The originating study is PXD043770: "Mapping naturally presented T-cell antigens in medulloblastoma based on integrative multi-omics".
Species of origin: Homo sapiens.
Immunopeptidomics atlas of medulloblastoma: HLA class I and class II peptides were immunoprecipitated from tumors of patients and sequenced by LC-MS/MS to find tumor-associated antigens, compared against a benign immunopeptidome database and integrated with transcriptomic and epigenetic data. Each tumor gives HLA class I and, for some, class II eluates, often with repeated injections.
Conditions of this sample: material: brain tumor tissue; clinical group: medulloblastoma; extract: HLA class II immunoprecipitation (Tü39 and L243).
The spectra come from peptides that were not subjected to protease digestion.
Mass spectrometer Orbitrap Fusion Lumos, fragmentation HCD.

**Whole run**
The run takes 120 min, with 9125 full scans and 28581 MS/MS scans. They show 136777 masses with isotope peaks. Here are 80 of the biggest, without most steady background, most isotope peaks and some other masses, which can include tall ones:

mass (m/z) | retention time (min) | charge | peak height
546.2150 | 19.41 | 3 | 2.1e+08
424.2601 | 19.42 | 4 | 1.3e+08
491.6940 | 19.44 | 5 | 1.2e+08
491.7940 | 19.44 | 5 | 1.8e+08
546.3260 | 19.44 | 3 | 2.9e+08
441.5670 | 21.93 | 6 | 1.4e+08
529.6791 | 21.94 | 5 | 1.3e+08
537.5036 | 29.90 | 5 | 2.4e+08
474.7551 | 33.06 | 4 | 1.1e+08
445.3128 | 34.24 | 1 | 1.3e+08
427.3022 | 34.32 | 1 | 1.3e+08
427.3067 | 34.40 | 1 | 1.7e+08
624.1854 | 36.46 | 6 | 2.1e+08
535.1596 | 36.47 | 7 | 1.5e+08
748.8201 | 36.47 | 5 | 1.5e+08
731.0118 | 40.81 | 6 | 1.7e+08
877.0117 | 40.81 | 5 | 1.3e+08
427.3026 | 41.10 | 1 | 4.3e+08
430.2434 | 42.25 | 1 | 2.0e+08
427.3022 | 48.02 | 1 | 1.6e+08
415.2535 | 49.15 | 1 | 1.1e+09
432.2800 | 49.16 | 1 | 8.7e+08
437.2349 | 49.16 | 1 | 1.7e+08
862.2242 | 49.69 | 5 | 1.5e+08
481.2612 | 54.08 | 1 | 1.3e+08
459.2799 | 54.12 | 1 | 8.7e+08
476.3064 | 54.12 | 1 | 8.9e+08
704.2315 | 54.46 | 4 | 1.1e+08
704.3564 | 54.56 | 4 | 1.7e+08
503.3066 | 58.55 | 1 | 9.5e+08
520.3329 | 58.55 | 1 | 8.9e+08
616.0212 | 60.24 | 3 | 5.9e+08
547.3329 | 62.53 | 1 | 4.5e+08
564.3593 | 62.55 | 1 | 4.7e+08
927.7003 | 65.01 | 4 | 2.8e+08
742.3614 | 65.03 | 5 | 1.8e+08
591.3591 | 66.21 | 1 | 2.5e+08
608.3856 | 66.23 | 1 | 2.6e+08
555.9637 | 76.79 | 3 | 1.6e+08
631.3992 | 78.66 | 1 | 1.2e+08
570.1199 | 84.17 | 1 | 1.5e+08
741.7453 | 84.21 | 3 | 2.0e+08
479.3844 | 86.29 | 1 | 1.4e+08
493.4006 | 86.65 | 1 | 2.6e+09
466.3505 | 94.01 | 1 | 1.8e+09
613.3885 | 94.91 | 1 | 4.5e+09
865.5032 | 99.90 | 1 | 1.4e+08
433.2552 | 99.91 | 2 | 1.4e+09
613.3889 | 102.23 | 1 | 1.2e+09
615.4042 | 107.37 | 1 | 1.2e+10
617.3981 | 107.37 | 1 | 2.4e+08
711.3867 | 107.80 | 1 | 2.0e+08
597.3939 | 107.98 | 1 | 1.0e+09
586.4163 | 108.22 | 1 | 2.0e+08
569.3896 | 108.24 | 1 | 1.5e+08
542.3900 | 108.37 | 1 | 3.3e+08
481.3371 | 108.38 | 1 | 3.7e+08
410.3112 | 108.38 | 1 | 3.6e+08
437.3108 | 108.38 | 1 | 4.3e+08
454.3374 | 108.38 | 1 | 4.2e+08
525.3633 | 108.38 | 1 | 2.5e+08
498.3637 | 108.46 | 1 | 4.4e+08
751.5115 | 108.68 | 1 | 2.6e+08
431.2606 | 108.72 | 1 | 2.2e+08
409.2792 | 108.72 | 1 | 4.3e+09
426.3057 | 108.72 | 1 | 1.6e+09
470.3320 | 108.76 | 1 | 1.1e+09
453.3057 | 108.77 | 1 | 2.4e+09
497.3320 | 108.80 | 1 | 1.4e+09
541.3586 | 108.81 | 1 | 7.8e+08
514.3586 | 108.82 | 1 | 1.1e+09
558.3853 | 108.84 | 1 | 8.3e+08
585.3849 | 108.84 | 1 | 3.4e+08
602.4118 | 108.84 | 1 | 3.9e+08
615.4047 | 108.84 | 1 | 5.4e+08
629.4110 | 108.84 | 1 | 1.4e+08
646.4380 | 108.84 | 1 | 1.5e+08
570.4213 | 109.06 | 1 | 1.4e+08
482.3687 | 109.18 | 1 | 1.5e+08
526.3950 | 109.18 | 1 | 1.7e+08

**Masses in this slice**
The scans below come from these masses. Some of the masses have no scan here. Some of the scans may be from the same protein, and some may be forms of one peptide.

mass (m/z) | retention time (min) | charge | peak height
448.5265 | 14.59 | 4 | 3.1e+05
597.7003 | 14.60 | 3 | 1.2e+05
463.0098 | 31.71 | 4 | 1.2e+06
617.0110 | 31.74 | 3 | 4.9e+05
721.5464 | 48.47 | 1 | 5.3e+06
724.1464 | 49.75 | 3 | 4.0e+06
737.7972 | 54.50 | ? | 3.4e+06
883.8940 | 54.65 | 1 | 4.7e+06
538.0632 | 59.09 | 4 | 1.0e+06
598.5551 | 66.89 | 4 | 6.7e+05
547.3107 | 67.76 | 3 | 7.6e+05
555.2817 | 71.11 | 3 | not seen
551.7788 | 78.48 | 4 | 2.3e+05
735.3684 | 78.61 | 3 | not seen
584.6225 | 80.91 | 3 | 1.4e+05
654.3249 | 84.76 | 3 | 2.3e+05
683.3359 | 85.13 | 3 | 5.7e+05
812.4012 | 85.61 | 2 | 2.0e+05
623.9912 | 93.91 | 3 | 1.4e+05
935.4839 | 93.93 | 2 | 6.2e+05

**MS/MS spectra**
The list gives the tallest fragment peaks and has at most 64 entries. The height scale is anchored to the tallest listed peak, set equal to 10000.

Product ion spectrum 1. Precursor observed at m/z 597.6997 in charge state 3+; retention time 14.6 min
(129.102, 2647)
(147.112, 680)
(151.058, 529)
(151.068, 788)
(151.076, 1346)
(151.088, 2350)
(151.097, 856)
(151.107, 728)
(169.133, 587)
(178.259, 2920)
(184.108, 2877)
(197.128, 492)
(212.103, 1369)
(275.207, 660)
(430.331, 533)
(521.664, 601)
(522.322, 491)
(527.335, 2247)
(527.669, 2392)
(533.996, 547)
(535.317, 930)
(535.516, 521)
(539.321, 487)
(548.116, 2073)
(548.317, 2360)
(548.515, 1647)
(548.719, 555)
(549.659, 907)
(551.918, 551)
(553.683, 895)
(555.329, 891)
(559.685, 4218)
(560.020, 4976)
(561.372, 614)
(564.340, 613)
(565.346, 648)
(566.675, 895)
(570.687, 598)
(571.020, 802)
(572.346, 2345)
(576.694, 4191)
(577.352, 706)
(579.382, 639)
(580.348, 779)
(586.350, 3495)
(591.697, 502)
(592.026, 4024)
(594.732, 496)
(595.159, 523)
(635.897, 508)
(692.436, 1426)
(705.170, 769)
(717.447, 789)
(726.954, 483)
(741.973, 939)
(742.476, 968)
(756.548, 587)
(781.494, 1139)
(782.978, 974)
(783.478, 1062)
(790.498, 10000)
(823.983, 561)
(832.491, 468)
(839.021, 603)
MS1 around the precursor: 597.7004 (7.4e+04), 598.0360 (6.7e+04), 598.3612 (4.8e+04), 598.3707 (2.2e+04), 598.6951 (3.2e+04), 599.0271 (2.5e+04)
Top hit: NPPVIQEEKPKKKKK
Probability correct: 0.99
From: Protein disulfide-isomerase A3 (PDIA3, P30101)
Peak labels:
| m/z | ion |
|---|---|
| 790.498 | y13^2 |
| 560.020 | y14^3 M+1 |
| 559.685 | y14^3 |
| 592.026 | precursor-NH3^3 |
| 184.108 | a2 |
| 129.102 | y1-H2O |
| 527.669 | y13^3 M+1 |
| 527.335 | y13^3 |
| 692.436 | y11^2 |
| 212.103 | b2 |
| 781.494 | y13-H2O^2 |
| 742.476 | y12^2 M+1 |
| 741.973 | y12^2 |
| 147.112 | y1 |
| 275.207 | y2 |
| 839.021 | y14^2 |
| 756.548 | y6 |
| 635.897 | y10^2 |
| 591.697 | precursor-H2O^3 |

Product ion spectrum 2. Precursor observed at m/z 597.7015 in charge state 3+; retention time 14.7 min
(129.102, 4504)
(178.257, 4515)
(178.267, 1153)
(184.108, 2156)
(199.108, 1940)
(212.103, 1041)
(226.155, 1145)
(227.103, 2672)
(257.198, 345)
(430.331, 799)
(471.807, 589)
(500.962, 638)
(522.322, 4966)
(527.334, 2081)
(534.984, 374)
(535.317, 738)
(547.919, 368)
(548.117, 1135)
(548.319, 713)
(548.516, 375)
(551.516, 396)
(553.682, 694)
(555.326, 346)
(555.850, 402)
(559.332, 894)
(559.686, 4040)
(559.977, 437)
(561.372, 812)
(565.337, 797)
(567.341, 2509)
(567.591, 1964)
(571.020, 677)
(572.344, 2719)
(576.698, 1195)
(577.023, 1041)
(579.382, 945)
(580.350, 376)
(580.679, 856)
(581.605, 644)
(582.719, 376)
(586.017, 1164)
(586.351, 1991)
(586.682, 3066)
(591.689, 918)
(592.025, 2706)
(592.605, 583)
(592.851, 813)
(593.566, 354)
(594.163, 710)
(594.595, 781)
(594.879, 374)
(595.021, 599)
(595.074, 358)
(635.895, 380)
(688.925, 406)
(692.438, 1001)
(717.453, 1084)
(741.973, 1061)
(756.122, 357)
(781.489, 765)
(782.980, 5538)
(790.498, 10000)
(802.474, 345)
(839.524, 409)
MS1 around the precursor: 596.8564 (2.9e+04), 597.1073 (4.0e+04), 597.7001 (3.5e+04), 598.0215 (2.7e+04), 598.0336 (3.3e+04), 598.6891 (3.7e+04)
Same precursor as scan 1 and at about the same time. Recurring here: scan 1's b2, y10^2, y11^2, y12^2, y13^2, y13^3 and y14^3.
Top hit: NPPVIQEEKPKKKKK
Probability correct: 0.90
From: Protein disulfide-isomerase A3 (PDIA3, P30101)
Peak labels:
| m/z | ion |
|---|---|
| 790.498 | y13^2 |
| 129.102 | y1-H2O |
| 559.686 | y14^3 |
| 592.025 | precursor-NH3^3 |
| 184.108 | a2 |
| 527.334 | y13^3 |
| 741.973 | y12^2 |
| 212.103 | b2 |
| 692.438 | y11^2 |
| 781.489 | y13-H2O^2 |
| 635.895 | y10^2 |
| 257.198 | y2-H2O |

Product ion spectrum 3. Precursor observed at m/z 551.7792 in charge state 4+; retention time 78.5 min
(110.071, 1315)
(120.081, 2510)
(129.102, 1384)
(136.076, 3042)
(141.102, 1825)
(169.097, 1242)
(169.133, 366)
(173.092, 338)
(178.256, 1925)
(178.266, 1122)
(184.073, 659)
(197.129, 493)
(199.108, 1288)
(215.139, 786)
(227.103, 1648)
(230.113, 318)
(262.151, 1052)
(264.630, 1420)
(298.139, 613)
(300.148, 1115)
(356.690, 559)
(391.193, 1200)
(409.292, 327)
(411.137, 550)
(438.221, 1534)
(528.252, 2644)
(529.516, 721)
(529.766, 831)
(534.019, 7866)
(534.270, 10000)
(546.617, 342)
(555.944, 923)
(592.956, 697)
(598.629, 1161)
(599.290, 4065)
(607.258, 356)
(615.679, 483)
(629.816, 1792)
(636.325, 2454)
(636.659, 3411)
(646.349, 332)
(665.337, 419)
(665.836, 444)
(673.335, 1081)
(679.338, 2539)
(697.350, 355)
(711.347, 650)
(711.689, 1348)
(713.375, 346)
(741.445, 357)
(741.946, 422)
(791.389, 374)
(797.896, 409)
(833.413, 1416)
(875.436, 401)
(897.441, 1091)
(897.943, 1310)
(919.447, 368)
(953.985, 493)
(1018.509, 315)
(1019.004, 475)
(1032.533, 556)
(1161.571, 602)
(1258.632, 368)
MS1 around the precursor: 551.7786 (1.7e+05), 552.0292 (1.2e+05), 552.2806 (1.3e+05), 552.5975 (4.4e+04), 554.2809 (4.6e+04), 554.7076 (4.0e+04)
Top hit: APELQAVRMFADYLAHESR
Probability correct: 0.99
From: Coatomer subunit epsilon (COPE, O14579)
Peak labels:
| m/z | ion |
|---|---|
| 534.270 | y18^4 M+1 |
| 534.019 | y18^4 |
| 599.290 | y5 |
| 636.659 | y16^3 M+1 |
| 136.076 | immonium Y |
| 528.252 | y4 |
| 679.338 | y17^3 |
| 120.081 | immonium F |
| 636.325 | y16^3 |
| 141.102 | a2 |
| 227.103 | int. PE |
| 438.221 | y7^2 |
| 264.630 | y4^2 |
| 833.413 | y14^2 |
| 711.689 | y18^3 |
| 110.071 | immonium H |
| 897.943 | y15^2 M+1 |
| 199.108 | int. PE-CO |
| 169.097 | b2 |
| 391.193 | y3 |
| 598.629 | y15^3 |
| 300.148 | y5^2 |
| 897.441 | y15^2 |
| 262.151 | y2 |
| 555.944 | y14^3 |
| 298.139 | b3 |
| 356.690 | y6^2 |
| 953.985 | y16^2 |
| 1019.004 | y17^2 M+1 |
| 665.836 | b12^2 M+1 |
| 665.337 | b12^2 |
| 797.896 | y13^2 |
| 875.436 | y7 |
| 1018.509 | y17^2 |

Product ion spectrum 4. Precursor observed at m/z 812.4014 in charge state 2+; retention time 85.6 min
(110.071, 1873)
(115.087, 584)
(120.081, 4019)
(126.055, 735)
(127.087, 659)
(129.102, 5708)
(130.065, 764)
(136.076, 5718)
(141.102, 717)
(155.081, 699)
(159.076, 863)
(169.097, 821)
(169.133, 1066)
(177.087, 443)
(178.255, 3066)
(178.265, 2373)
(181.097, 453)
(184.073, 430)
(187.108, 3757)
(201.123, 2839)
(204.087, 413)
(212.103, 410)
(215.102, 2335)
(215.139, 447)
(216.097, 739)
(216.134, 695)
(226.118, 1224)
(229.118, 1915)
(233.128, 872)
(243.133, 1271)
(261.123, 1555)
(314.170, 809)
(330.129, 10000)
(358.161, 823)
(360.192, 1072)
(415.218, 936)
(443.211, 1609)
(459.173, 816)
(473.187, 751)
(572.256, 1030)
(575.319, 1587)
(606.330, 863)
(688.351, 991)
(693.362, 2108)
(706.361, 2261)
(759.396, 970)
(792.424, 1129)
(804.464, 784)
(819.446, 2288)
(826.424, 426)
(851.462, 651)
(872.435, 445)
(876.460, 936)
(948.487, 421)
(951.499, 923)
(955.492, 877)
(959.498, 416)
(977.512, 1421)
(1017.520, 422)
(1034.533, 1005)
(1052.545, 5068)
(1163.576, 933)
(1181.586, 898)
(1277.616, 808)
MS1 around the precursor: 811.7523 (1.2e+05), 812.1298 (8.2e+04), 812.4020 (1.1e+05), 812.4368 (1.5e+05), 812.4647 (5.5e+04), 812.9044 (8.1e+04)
Top hit: DVDIEPYVSKMLGTG
Probability correct: 0.99
From: C-Jun-amino-terminal kinase-interacting protein 3 (MAPK8IP3, Q9UPT6) (or a close relative)
Peak labels:
| m/z | ion |
|---|---|
| 330.129 | b3 |
| 136.076 | immonium Y |
| 1052.545 | y10 |
| 187.108 | a2 |
| 201.123 | int. DI-CO |
| 215.102 | b2 |
| 706.361 | int. PYVSKM |
| 693.362 | y7 |
| 229.118 | int. DI |
| 443.211 | b4 |
| 575.319 | int. PYVSK |
| 261.123 | int. PY |
| 243.133 | int. IE |
| 792.424 | y8 |
| 360.192 | int. PYV |
| 572.256 | b5 |
| 1034.533 | y10-H2O |
| 415.218 | a4 |
| 1163.576 | y11-H2O |
| 1181.586 | y11 |
| 955.492 | y9 |
| 233.128 | int. PY-CO |
| 159.076 | y2-H2O |
| 606.330 | y6 |
| 358.161 | int. DIE |
| 1277.616 | b11 |
| 216.097 | y3-H2O |
| 216.134 | int. SK |
| 215.139 | int. IE-CO |
| 177.087 | y2 |

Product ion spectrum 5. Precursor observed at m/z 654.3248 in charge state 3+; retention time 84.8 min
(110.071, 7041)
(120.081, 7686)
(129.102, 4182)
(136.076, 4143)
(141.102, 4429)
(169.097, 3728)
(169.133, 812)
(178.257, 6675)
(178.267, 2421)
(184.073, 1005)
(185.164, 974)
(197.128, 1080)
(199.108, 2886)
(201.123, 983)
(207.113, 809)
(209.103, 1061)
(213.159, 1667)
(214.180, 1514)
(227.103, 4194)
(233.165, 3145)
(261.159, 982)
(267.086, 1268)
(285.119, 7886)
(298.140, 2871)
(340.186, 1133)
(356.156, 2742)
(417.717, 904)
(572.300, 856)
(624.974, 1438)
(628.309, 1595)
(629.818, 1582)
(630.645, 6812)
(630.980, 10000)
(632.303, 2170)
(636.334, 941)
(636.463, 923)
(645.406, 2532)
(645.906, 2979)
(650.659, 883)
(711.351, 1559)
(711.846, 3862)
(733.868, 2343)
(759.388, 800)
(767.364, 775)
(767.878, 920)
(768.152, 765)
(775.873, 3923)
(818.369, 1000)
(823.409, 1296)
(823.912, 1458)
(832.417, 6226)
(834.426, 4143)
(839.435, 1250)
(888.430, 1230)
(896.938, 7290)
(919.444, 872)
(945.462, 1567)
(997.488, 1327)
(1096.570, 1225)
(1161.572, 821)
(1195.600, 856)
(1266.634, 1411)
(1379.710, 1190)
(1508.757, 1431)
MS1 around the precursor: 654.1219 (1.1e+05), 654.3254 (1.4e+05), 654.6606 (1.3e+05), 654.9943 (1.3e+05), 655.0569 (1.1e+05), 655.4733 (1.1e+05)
Against scan 3, the neutral mass is about 243.14 Da lighter. Shared peaks include scan 3's b2 and b3. Shifted by that mass, divided by the ion's charge: scan 3's y4 to 285.119 (y2 here), y5 to 356.156 (y3 here), y7 to 632.303 (y5 here), y14^2 to 711.846 (y12^2 here), y15^2 to 775.873 (y13^2 here).
Top hit: APELQAVRMFADYLAHE
Probability correct: 0.99
From: Coatomer subunit epsilon (COPE, O14579)
Peak labels:
| m/z | ion |
|---|---|
| 630.980 | y16^3 M+1 |
| 285.119 | y2 |
| 120.081 | immonium F |
| 896.938 | y15^2 |
| 110.071 | immonium H |
| 630.645 | y16^3 |
| 832.417 | y14^2 |
| 141.102 | a2 |
| 227.103 | int. PE |
| 136.076 | immonium Y |
| 775.873 | y13^2 |
| 711.846 | y12^2 |
| 169.097 | b2 |
| 199.108 | int. PE-CO |
| 298.140 | b3 |
| 356.156 | y3 |
| 632.303 | y5 |
| 945.462 | y16^2 |
| 823.912 | y14-H2O^2 M+1 |
| 823.409 | y14-H2O^2 |
| 888.430 | y15-NH3^2 |
| 340.186 | int. PEL |
| 209.103 | int. AH |
| 818.369 | y7 |
| 572.300 | b10^2 |
| 767.364 | y13-NH3^2 |

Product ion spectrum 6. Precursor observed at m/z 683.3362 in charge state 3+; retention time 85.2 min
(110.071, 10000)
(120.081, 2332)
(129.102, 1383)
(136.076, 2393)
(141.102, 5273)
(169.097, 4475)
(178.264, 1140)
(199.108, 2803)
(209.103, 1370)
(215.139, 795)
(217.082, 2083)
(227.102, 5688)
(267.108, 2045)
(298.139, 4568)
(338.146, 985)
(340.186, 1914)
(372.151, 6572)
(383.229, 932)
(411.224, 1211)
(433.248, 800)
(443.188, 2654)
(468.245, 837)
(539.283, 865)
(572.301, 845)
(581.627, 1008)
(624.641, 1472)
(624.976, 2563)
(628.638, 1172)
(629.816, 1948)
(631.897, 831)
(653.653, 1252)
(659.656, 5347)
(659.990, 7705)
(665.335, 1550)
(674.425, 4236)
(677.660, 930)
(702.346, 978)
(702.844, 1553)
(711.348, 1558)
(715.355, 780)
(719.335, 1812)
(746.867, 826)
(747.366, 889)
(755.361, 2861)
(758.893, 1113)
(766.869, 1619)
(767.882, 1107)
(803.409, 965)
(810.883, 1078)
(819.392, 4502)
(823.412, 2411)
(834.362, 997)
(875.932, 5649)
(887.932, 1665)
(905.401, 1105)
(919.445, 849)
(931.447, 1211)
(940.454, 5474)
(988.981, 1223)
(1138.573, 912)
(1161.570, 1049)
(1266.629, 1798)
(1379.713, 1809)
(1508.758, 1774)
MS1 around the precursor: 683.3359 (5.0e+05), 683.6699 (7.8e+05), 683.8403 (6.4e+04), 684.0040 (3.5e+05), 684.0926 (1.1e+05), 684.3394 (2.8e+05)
Relative to scan 5, the neutral mass is about 87.03 Da heavier. Recurring here: scan 5's b2, b3 and b10^2. Moved by the same mass, divided by the ion's charge: that scan's y2 to 372.151 (y3 here), y3 to 443.188 (y4 here), y5 to 719.335 (y6 here), y7 to 905.401 (y8 here), y12^2 to 755.361 (y13^2 here).
Top hit: APELQAVRMFADYLAHES
Probability correct: 0.99
From: Coatomer subunit epsilon (COPE, O14579)
Peak labels:
| m/z | ion |
|---|---|
| 110.071 | immonium H |
| 659.990 | y17^3 M+1 |
| 372.151 | y3 |
| 227.102 | int. PE |
| 875.932 | y15^2 |
| 940.454 | y16^2 |
| 659.656 | y17^3 |
| 141.102 | a2 |
| 298.139 | b3 |
| 819.392 | y14^2 |
| 169.097 | b2 |
| 755.361 | y13^2 |
| 199.108 | int. PE-CO |
| 443.188 | y4 |
| 136.076 | immonium Y |
| 120.081 | immonium F |
| 217.082 | y2-H2O |
| 267.108 | int. HE |
| 340.186 | int. PEL |
| 719.335 | y6 |
| 665.335 | b12^2 |
| 209.103 | int. AH |
| 988.981 | y17^2 |
| 411.224 | b4 |
| 931.447 | y16-H2O^2 |
| 905.401 | y8 |
| 810.883 | y14-NH3^2 |
| 834.362 | y7 |
| 338.146 | int. AHE |
| 803.409 | b14^2 |
| 383.229 | a4 |
| 677.660 | precursor-NH3^3 |
| 747.366 | b13^2 M+1 |
| 539.283 | b5 |
| 572.301 | b10^2 |
| 468.245 | int. PELQ |
| 746.867 | b13^2 |
| 433.248 | b8^2 |

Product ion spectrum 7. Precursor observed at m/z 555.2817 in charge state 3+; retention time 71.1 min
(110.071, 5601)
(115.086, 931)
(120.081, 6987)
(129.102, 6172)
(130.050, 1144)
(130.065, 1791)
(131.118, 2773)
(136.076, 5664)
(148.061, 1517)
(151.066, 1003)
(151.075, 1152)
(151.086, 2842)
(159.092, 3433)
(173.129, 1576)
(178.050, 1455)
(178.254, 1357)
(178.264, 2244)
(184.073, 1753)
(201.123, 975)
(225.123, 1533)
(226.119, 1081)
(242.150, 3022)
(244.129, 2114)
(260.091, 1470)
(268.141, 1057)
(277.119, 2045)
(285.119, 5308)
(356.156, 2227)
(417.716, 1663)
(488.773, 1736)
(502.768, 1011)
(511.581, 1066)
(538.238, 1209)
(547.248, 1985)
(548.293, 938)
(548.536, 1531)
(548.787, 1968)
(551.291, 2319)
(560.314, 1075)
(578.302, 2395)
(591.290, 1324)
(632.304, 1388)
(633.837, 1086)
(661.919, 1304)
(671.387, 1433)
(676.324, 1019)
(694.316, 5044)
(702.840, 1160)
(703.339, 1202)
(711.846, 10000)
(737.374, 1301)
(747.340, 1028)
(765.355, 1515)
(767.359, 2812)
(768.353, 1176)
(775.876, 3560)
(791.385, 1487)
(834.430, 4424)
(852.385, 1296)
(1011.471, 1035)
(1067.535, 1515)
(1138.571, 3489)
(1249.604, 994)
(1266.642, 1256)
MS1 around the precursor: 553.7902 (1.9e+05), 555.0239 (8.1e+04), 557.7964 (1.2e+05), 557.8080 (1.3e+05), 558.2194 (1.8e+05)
Against scan 5, this peptide measures about 297.13 Da lighter. Recurring here: that scan's y2, y3, y5, y12^2 and y13^2.
Top hit: LQAVRMFADYLAHE
Probability correct: 0.99
From: Coatomer subunit epsilon (COPE, O14579)
Peak labels:
| m/z | ion |
|---|---|
| 711.846 | y12^2 |
| 120.081 | immonium F |
| 136.076 | immonium Y |
| 110.071 | immonium H |
| 285.119 | y2 |
| 775.876 | y13^2 |
| 242.150 | b2 |
| 767.359 | y13-NH3^2 |
| 356.156 | y3 |
| 225.123 | b2-NH3 |
| 148.061 | y1 |
| 632.304 | y5 |
| 703.339 | y12-NH3^2 |
| 702.840 | y12-H2O^2 |
| 130.050 | y1-H2O |
| 226.119 | y4-H2O^2 |
| 676.324 | y11^2 |

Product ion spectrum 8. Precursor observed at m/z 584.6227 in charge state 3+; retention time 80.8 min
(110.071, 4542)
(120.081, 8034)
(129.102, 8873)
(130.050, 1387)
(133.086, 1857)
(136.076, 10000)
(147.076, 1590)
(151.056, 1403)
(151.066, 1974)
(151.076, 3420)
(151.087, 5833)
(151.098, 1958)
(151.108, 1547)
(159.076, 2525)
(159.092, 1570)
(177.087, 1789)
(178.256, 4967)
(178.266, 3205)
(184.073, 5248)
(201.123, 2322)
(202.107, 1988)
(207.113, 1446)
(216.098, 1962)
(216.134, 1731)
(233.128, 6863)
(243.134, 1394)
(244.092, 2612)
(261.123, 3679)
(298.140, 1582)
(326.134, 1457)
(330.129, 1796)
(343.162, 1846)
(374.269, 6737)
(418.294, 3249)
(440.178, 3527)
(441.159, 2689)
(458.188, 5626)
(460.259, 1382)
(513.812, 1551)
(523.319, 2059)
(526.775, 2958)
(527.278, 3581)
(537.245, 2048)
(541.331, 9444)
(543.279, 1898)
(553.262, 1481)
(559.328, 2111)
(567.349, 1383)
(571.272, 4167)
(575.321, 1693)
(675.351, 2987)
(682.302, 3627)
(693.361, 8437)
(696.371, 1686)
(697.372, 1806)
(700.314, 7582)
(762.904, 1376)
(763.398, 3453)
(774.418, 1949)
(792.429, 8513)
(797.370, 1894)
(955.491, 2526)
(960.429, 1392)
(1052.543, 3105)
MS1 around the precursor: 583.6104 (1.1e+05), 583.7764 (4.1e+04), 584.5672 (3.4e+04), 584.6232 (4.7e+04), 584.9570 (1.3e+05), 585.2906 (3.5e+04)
Compared with scan 4, the neutral mass is about 128.06 Da heavier. The peaks in common include scan 4's y2, y7, y8, y9 and y10. Shifted by that mass: scan 4's b2 to 343.162 (b3 here), b3 to 458.188 (b4 here), b4 to 571.272 (b5 here), b5 to 700.314 (b6 here).
Top hit: QDVDIEPYVSKMLGTG
Probability correct: 0.99
From: C-Jun-amino-terminal kinase-interacting protein 3 (MAPK8IP3, Q9UPT6) (or a close relative)
Peak labels:
| m/z | ion |
|---|---|
| 136.076 | immonium Y |
| 792.429 | y8 |
| 693.361 | y7 |
| 700.314 | b6 |
| 233.128 | int. PY-CO |
| 458.188 | b4 |
| 571.272 | b5 |
| 261.123 | int. PY |
| 682.302 | b6-H2O |
| 527.278 | y10^2 M+1 |
| 440.178 | b4-H2O |
| 1052.543 | y10 |
| 675.351 | y7-H2O |
| 526.775 | y10^2 |
| 441.159 | b4-NH3 |
| 244.092 | b2 |
| 955.491 | y9 |
| 159.076 | y2-H2O |
| 216.098 | a2 |
| 774.418 | y8-H2O |
| 543.279 | a5 |
| 797.370 | b7 |
| 343.162 | b3 |
| 330.129 | int. DVD |
| 177.087 | y2 |
| 216.134 | int. SK |
| 575.321 | int. PYVSK |
| 553.262 | b5-H2O |
| 326.134 | b3-NH3 |
| 243.134 | int. IE |
| 960.429 | b8 |
| 460.259 | int. SKML |

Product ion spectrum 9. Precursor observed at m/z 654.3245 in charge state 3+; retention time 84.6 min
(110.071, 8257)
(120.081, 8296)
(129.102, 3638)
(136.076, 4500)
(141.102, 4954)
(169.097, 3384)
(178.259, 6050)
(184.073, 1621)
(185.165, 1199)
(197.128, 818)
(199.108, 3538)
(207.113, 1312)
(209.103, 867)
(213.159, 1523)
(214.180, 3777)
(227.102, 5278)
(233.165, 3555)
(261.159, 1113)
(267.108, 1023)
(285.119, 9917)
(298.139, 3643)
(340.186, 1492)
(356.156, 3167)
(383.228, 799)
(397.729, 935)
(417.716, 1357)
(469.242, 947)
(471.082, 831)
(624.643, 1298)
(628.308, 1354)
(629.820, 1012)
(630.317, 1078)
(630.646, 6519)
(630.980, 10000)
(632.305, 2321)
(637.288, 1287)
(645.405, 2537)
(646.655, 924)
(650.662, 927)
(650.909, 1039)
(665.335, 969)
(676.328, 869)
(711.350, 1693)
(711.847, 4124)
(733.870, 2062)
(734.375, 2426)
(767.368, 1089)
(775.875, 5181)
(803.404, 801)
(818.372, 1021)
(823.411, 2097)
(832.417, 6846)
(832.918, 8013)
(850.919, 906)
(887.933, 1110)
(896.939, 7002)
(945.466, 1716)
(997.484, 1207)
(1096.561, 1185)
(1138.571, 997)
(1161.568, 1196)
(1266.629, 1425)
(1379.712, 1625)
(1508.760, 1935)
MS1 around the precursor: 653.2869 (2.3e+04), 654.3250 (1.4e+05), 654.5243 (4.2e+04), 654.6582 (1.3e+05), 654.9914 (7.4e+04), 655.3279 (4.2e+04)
The same precursor as scan 5 and at about the same time. Recurring here: scan 5's y5, y7, y12^2, y13^2, y14^2, y15^2, y16^2 and y16^3.
Top hit: APELQAVRMFADYLAHE
Probability correct: 0.99
From: Coatomer subunit epsilon (COPE, O14579)
Peak labels:
| m/z | ion |
|---|---|
| 630.980 | y16^3 M+1 |
| 285.119 | y2 |
| 120.081 | immonium F |
| 110.071 | immonium H |
| 832.918 | y14^2 M+1 |
| 896.939 | y15^2 |
| 832.417 | y14^2 |
| 630.646 | y16^3 |
| 227.102 | int. PE |
| 775.875 | y13^2 |
| 141.102 | a2 |
| 136.076 | immonium Y |
| 711.847 | y12^2 |
| 298.139 | b3 |
| 199.108 | int. PE-CO |
| 169.097 | b2 |
| 356.156 | y3 |
| 632.305 | y5 |
| 823.411 | y14-H2O^2 |
| 945.466 | y16^2 |
| 340.186 | int. PEL |
| 887.933 | y15-H2O^2 |
| 767.368 | y13-NH3^2 |
| 267.108 | y2-H2O |
| 818.372 | y7 |
| 665.335 | b12^2 |
| 469.242 | y4 |
| 676.328 | y11^2 |
| 209.103 | int. AH |
| 803.404 | b14^2 |

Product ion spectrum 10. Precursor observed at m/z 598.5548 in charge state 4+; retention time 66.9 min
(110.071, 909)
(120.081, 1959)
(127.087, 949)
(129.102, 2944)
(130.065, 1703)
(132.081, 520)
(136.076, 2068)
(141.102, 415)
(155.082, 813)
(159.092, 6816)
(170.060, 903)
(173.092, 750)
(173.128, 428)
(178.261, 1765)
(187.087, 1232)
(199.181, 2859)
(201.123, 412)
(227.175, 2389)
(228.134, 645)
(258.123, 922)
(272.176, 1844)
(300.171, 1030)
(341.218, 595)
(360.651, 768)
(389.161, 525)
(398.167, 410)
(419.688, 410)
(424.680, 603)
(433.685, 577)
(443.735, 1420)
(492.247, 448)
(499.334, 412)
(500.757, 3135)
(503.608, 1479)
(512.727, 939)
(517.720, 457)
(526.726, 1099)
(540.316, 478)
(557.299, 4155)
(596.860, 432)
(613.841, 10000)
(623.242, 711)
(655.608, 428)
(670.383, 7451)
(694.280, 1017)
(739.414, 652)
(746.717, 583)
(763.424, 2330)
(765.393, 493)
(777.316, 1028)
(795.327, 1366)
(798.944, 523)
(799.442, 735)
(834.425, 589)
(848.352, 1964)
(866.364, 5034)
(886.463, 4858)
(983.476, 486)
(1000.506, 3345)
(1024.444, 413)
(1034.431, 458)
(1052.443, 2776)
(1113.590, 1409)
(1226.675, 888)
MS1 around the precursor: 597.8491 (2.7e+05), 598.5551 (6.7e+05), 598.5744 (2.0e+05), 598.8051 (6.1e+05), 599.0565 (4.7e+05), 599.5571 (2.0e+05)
Top hit: GPSDHEATAWILINPLRKEDE
Probability correct: 0.99
From: Insulin-like growth factor-binding protein-like 1 (IGFBPL1, Q8WX77)
Peak labels:
| m/z | ion |
|---|---|
| 613.841 | y10^2 |
| 670.383 | y11^2 |
| 159.092 | immonium W |
| 866.364 | b9 |
| 886.463 | y7 |
| 557.299 | y9^2 |
| 1000.506 | y8 |
| 500.757 | y8^2 |
| 199.181 | int. IL-CO |
| 1052.443 | b10 |
| 227.175 | int. IL |
| 763.424 | y12^2 |
| 848.352 | b9-H2O |
| 272.176 | int. WI-CO |
| 443.735 | y7^2 |
| 1113.590 | y9 |
| 795.327 | b8 |
| 526.726 | b10^2 |
| 300.171 | int. WI |
| 777.316 | b8-H2O |
| 694.280 | b7 |
| 127.087 | a2 |
| 258.123 | int. AW |
| 110.071 | immonium H |
| 1226.675 | y10 |
| 155.082 | b2 |
| 173.092 | int. AT |
| 799.442 | y13^2 M+1 |
| 623.242 | b6 |
| 739.414 | int. PLRKED |
| 228.134 | int. IN |
| 424.680 | b9-H2O^2 |
| 341.218 | int. LIN |
| 433.685 | b9^2 |
| 389.161 | b8-H2O^2 |
| 798.944 | y13^2 |
| 983.476 | y8-NH3 |
| 1034.431 | b10-H2O |
| 517.720 | b10-H2O^2 |
| 492.247 | y8-NH3^2 |
| 1024.444 | a10 |
| 398.167 | b8^2 |

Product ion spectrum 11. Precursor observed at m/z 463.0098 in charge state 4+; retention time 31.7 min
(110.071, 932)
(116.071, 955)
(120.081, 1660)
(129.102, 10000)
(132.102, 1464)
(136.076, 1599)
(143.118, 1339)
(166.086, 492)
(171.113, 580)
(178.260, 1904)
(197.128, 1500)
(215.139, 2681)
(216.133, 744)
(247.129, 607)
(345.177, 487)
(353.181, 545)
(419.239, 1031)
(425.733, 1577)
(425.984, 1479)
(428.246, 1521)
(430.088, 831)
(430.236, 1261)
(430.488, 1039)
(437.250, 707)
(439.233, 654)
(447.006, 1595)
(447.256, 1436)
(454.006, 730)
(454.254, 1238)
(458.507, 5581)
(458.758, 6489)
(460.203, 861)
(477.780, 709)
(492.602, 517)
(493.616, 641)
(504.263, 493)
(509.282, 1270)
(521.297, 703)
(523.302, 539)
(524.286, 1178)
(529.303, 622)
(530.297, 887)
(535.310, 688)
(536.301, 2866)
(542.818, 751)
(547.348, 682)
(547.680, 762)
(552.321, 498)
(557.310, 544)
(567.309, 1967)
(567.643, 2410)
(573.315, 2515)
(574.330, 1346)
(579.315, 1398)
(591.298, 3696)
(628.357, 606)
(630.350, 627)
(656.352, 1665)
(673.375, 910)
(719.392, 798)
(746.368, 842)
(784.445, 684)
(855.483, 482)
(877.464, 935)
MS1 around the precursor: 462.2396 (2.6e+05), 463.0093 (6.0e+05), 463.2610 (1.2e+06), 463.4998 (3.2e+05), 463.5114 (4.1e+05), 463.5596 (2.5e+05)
Top hit: ELQRFKAVSAKSKEDL
Probability correct: 0.99
From: Ubiquitin thioesterase OTUB1 (OTUB1, Q96FW1)
Peak labels:
| m/z | ion |
|---|---|
| 458.758 | precursor-NH3^4 |
| 458.507 | precursor-H2O^4 |
| 591.298 | y5 |
| 536.301 | y14^3 |
| 215.139 | a2 |
| 573.315 | b15^3 |
| 656.352 | b5-H2O |
| 120.081 | immonium F |
| 428.246 | b7-H2O^2 |
| 132.102 | y1 |
| 143.118 | int. AV-CO |
| 509.282 | b4-H2O |
| 430.236 | y8-H2O^2 |
| 524.286 | y10^2 |
| 877.464 | y8 |
| 673.375 | b12^2 |
| 530.297 | b9^2 |
| 460.203 | int. SKED |
| 719.392 | y6 |
| 216.133 | int. KS |
| 477.780 | b8-H2O^2 |
| 437.250 | b7^2 |
| 521.297 | b9-H2O^2 |
| 784.445 | b6-H2O |
| 439.233 | y8^2 |
| 493.616 | y13^3 |
| 247.129 | y2 |
| 171.113 | int. AV |
| 353.181 | b3-H2O |
| 557.310 | b10-NH3^2 |
| 504.263 | y4 |
| 345.177 | int. SKE |
| 855.483 | b7-H2O |

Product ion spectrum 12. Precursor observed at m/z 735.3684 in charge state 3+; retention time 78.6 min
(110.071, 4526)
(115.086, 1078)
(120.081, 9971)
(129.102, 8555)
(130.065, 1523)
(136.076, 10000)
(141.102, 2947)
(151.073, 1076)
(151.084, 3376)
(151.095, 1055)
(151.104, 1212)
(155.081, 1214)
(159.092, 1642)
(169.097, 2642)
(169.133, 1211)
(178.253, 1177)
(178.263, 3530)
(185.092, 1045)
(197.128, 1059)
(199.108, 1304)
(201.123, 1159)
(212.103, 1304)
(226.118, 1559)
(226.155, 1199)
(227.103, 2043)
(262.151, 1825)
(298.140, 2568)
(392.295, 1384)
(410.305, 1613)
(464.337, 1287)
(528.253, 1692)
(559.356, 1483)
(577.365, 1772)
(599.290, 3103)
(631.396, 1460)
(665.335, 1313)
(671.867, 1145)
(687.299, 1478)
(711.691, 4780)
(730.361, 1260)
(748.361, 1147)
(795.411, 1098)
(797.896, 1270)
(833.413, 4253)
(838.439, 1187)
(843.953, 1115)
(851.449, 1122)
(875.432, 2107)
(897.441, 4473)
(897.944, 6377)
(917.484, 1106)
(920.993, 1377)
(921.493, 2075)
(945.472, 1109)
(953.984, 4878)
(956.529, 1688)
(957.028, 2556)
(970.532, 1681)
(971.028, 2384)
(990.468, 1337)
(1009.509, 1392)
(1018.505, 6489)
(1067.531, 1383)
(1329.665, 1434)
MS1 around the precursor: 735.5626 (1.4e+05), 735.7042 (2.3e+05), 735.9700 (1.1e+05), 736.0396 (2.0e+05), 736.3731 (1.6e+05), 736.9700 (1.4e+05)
The same neutral mass as scan 3, at another charge and at about the same time. Recurring here: that scan's y5, y7, y13^2, y14^2, y15^2, y16^2, y17^2 and y18^3.
Top hit: APELQAVRMFADYLAHESR
Probability correct: 0.99
From: Coatomer subunit epsilon (COPE, O14579)
Peak labels:
| m/z | ion |
|---|---|
| 136.076 | immonium Y |
| 120.081 | immonium F |
| 1018.505 | y17^2 |
| 897.944 | y15^2 M+1 |
| 953.984 | y16^2 |
| 711.691 | y18^3 |
| 110.071 | immonium H |
| 897.441 | y15^2 |
| 833.413 | y14^2 |
| 151.084 | b2-H2O |
| 599.290 | y5 |
| 141.102 | a2 |
| 169.097 | b2 |
| 298.140 | b3 |
| 875.432 | y7 |
| 227.103 | int. PE |
| 262.151 | y2 |
| 528.253 | y4 |
| 1329.665 | b12 |
| 1009.509 | y17-H2O^2 |
| 990.468 | y8 |
| 665.335 | b12^2 |
| 199.108 | int. PE-CO |
| 797.896 | y13^2 |
| 748.361 | y12^2 |
| 945.472 | y16-NH3^2 |

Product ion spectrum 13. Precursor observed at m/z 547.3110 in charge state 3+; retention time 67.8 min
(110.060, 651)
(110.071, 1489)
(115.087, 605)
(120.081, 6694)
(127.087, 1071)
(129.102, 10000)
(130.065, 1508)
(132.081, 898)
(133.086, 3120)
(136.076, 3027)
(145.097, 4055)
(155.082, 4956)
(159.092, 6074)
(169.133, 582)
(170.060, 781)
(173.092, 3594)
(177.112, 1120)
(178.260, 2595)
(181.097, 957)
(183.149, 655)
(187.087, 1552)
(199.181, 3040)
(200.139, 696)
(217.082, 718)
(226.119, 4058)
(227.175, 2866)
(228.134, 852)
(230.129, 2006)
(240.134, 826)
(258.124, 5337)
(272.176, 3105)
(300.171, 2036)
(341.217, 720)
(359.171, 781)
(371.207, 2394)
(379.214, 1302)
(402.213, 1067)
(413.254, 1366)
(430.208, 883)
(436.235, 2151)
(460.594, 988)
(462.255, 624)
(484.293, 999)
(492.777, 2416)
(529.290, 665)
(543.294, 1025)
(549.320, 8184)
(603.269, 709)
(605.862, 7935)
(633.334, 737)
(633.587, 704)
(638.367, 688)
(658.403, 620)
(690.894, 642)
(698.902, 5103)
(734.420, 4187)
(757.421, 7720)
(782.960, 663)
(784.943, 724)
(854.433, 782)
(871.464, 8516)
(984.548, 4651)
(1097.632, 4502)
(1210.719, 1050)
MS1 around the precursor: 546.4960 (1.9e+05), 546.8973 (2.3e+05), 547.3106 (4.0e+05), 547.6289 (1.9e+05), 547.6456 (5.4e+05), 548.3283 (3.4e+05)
Top hit: ATAWILINPLRKED
Probability correct: 0.99
From: Insulin-like growth factor-binding protein-like 1 (IGFBPL1, Q8WX77)
Peak labels:
| m/z | ion |
|---|---|
| 871.464 | y7 |
| 549.320 | y9^2 |
| 605.862 | y10^2 |
| 757.421 | y6 |
| 159.092 | immonium W |
| 258.124 | int. AW |
| 698.902 | y11^2 |
| 155.082 | b2-H2O |
| 984.548 | y8 |
| 1097.632 | y9 |
| 734.420 | y12^2 |
| 226.119 | b3-H2O |
| 145.097 | a2 |
| 173.092 | b2 |
| 272.176 | int. WI-CO |
| 199.181 | int. IL-CO |
| 227.175 | int. IL |
| 492.777 | y8^2 |
| 371.207 | int. AWI |
| 436.235 | y7^2 |
| 300.171 | int. WI |
| 230.129 | int. AW-CO |
| 413.254 | int. WIL |
| 379.214 | y6^2 |
| 402.213 | a4 |
| 1210.719 | y10 |
| 543.294 | b5 |
| 484.293 | int. AWIL |
| 430.208 | b4 |
| 228.134 | int. IN |
| 854.433 | y7-NH3 |
| 359.171 | int. TAW |
| 784.943 | y13^2 |
| 341.217 | int. LIN |
| 200.139 | int. IN-CO |
| 638.367 | b6-H2O |

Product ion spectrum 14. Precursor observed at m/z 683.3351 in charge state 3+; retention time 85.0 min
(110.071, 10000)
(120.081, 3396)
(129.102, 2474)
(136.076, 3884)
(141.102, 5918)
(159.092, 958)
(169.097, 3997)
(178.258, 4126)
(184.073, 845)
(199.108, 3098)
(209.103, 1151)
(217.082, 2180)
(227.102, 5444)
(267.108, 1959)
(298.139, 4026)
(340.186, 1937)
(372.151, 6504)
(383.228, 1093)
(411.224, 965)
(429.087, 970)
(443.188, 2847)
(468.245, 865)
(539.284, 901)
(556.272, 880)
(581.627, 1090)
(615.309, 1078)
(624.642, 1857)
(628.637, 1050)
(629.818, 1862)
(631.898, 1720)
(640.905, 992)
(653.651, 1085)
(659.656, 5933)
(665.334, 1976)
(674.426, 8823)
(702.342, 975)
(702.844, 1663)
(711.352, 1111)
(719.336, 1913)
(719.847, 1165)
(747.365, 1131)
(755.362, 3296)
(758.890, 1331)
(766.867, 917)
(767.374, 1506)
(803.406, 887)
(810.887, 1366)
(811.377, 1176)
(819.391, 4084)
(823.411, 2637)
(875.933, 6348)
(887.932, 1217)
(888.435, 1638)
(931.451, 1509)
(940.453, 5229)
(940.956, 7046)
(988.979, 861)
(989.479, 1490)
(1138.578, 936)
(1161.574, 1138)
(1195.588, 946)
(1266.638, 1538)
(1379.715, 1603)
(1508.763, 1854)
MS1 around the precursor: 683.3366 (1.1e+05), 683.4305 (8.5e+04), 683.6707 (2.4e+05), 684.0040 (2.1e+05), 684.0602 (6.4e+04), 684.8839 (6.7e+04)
The same precursor as scan 6 and at about the same time. Recurring here: scan 6's y4, y6, y13^2, y14^2, y15^2, y16^2, y17^2 and y17^3.
Top hit: APELQAVRMFADYLAHES
Probability correct: 0.99
From: Coatomer subunit epsilon (COPE, O14579)
Peak labels:
| m/z | ion |
|---|---|
| 110.071 | immonium H |
| 940.956 | y16^2 M+1 |
| 372.151 | y3 |
| 875.933 | y15^2 |
| 659.656 | y17^3 |
| 141.102 | a2 |
| 227.102 | int. PE |
| 940.453 | y16^2 |
| 819.391 | y14^2 |
| 298.139 | b3 |
| 169.097 | b2 |
| 136.076 | immonium Y |
| 120.081 | immonium F |
| 755.362 | y13^2 |
| 199.108 | int. PE-CO |
| 443.188 | y4 |
| 217.082 | y2-H2O |
| 665.334 | b12^2 |
| 267.108 | int. HE |
| 340.186 | int. PEL |
| 719.336 | y6 |
| 931.451 | y16-H2O^2 |
| 989.479 | y17^2 M+1 |
| 719.847 | y12^2 |
| 209.103 | int. AH |
| 383.228 | a4 |
| 411.224 | b4 |
| 539.284 | b5 |
| 803.406 | b14^2 |
| 556.272 | y5 |
| 468.245 | int. PELQ |
| 988.979 | y17^2 |

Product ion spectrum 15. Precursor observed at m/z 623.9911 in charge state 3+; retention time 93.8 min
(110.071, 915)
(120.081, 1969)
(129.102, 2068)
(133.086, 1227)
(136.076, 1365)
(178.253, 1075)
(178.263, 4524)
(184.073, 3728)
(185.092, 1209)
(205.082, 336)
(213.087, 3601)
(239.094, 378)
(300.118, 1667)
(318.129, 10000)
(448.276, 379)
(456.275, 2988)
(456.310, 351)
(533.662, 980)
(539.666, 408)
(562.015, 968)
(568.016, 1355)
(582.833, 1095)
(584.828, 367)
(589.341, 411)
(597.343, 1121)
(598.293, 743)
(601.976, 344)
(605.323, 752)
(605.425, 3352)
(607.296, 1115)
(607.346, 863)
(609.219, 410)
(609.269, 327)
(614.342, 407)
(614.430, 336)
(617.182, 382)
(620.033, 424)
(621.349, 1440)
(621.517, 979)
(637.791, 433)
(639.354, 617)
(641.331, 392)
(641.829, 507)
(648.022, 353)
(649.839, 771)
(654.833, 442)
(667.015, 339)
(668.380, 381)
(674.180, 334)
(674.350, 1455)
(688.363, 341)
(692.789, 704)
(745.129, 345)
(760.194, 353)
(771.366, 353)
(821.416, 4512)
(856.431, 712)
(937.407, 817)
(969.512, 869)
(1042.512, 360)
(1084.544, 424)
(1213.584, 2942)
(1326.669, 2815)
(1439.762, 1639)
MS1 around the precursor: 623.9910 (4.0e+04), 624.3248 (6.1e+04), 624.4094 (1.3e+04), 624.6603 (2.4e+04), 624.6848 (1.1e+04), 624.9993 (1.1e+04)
Top hit: ATNGVIHYIDELLIPDS
Probability correct: 0.90
From: Transforming growth factor-beta-induced protein ig-h3 (TGFBI, Q15582)
Peak labels:
| m/z | ion |
|---|---|
| 318.129 | y3 |
| 1213.584 | b11 |
| 1326.669 | b12 |
| 300.118 | y3-H2O |
| 1439.762 | b13 |
| 136.076 | immonium Y |
| 607.296 | b11^2 |
| 110.071 | immonium H |
| 969.512 | b9 |
| 598.293 | b11-H2O^2 |
| 856.431 | b8 |
| 654.833 | b12-H2O^2 |
| 1084.544 | b10 |

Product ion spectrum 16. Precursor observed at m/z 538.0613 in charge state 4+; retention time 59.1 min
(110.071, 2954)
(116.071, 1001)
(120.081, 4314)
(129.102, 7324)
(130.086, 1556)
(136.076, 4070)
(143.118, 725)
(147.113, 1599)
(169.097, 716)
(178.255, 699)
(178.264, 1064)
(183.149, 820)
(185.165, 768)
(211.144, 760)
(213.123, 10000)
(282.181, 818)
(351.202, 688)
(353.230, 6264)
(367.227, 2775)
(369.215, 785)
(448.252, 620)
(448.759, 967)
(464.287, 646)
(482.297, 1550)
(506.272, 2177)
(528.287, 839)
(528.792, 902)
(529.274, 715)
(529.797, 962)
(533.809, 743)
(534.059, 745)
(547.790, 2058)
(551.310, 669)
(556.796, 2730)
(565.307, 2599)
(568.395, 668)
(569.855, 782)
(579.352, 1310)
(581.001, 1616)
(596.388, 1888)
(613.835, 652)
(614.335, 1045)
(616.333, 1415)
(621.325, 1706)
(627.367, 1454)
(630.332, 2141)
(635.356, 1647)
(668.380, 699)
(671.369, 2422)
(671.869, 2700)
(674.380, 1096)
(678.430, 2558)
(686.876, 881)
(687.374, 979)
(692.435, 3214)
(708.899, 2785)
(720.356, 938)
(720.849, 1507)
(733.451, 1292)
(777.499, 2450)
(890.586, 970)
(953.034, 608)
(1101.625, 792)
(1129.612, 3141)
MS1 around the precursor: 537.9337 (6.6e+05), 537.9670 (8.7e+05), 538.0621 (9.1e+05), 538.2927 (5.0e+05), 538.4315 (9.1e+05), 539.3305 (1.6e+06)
Top hit: IVRNLHYDTFLVIRYVK
Probability correct: 0.99
From: VIP36-like protein (LMAN2L, Q9H0V9)
Peak labels:
| m/z | ion |
|---|---|
| 129.102 | y1-H2O |
| 120.081 | immonium F |
| 136.076 | immonium Y |
| 110.071 | immonium H |
| 708.899 | y11^2 |
| 367.227 | b6^2 |
| 556.796 | b9^2 |
| 678.430 | y5 |
| 777.499 | y6 |
| 506.272 | b8^2 |
| 630.332 | b10^2 |
| 547.790 | b9-H2O^2 |
| 596.388 | b5 |
| 621.325 | b10-H2O^2 |
| 635.356 | b15^3 |
| 581.001 | b14^3 |
| 147.113 | y1 |
| 130.086 | y1-NH3 |
| 627.367 | y10^2 |
| 733.451 | b6 |
| 687.374 | b11^2 M+1 |
| 890.586 | y7 |
| 448.759 | b7^2 |
| 686.876 | b11^2 |
| 569.855 | y9^2 |
| 185.165 | a2 |
| 534.059 | precursor-NH3^4 M+1 |
| 533.809 | precursor-NH3^4 |
| 668.380 | b16^3 |
| 568.395 | a5 |

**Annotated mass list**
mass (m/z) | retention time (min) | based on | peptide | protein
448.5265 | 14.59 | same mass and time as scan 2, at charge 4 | NPPVIQEEKPKKKKK | PDIA3
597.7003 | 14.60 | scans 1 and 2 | NPPVIQEEKPKKKKK | PDIA3
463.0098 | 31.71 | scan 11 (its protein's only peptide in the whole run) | ELQRFKAVSAKSKEDL | OTUB1 (rests on one peptide)
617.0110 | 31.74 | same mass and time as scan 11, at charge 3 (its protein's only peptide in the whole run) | ELQRFKAVSAKSKEDL | OTUB1 (rests on one peptide)
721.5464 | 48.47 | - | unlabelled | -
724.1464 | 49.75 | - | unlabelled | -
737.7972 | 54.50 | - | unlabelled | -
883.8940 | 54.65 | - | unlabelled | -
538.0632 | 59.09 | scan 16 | IVRNLHYDTFLVIRYVK | LMAN2L
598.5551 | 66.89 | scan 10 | GPSDHEATAWILINPLRKEDE | IGFBPL1
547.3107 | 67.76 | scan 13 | ATAWILINPLRKED | IGFBPL1
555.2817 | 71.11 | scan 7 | LQAVRMFADYLAHE | COPE
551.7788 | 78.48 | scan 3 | APELQAVRMFADYLAHESR | COPE
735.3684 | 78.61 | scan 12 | APELQAVRMFADYLAHESR | COPE
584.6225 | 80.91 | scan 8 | QDVDIEPYVSKMLGTG | MAPK8IP3 (or a close relative)
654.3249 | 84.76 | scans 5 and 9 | APELQAVRMFADYLAHE | COPE
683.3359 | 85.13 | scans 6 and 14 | APELQAVRMFADYLAHES | COPE
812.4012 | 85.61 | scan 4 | DVDIEPYVSKMLGTG | MAPK8IP3 (or a close relative)
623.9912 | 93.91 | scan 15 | ATNGVIHYIDELLIPDS | TGFBI
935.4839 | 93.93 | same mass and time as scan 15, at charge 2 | ATNGVIHYIDELLIPDS | TGFBI

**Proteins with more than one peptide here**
- Scans 3, 5, 6, 7, 9, 12 and 14: 4 peptides of Coatomer subunit epsilon (COPE, O14579). These scans cover residues 78-96 of its 308 residues.
- Scans 4 and 8: 2 peptides of C-Jun-amino-terminal kinase-interacting protein 3 (MAPK8IP3, Q9UPT6). These scans cover residues 1123-1138 of its 1336 residues. Each could also come from a close relative.
- Scans 10 and 13: 2 peptides of Insulin-like growth factor-binding protein-like 1 (IGFBPL1, Q8WX77). These scans cover residues 218-238 of its 278 residues.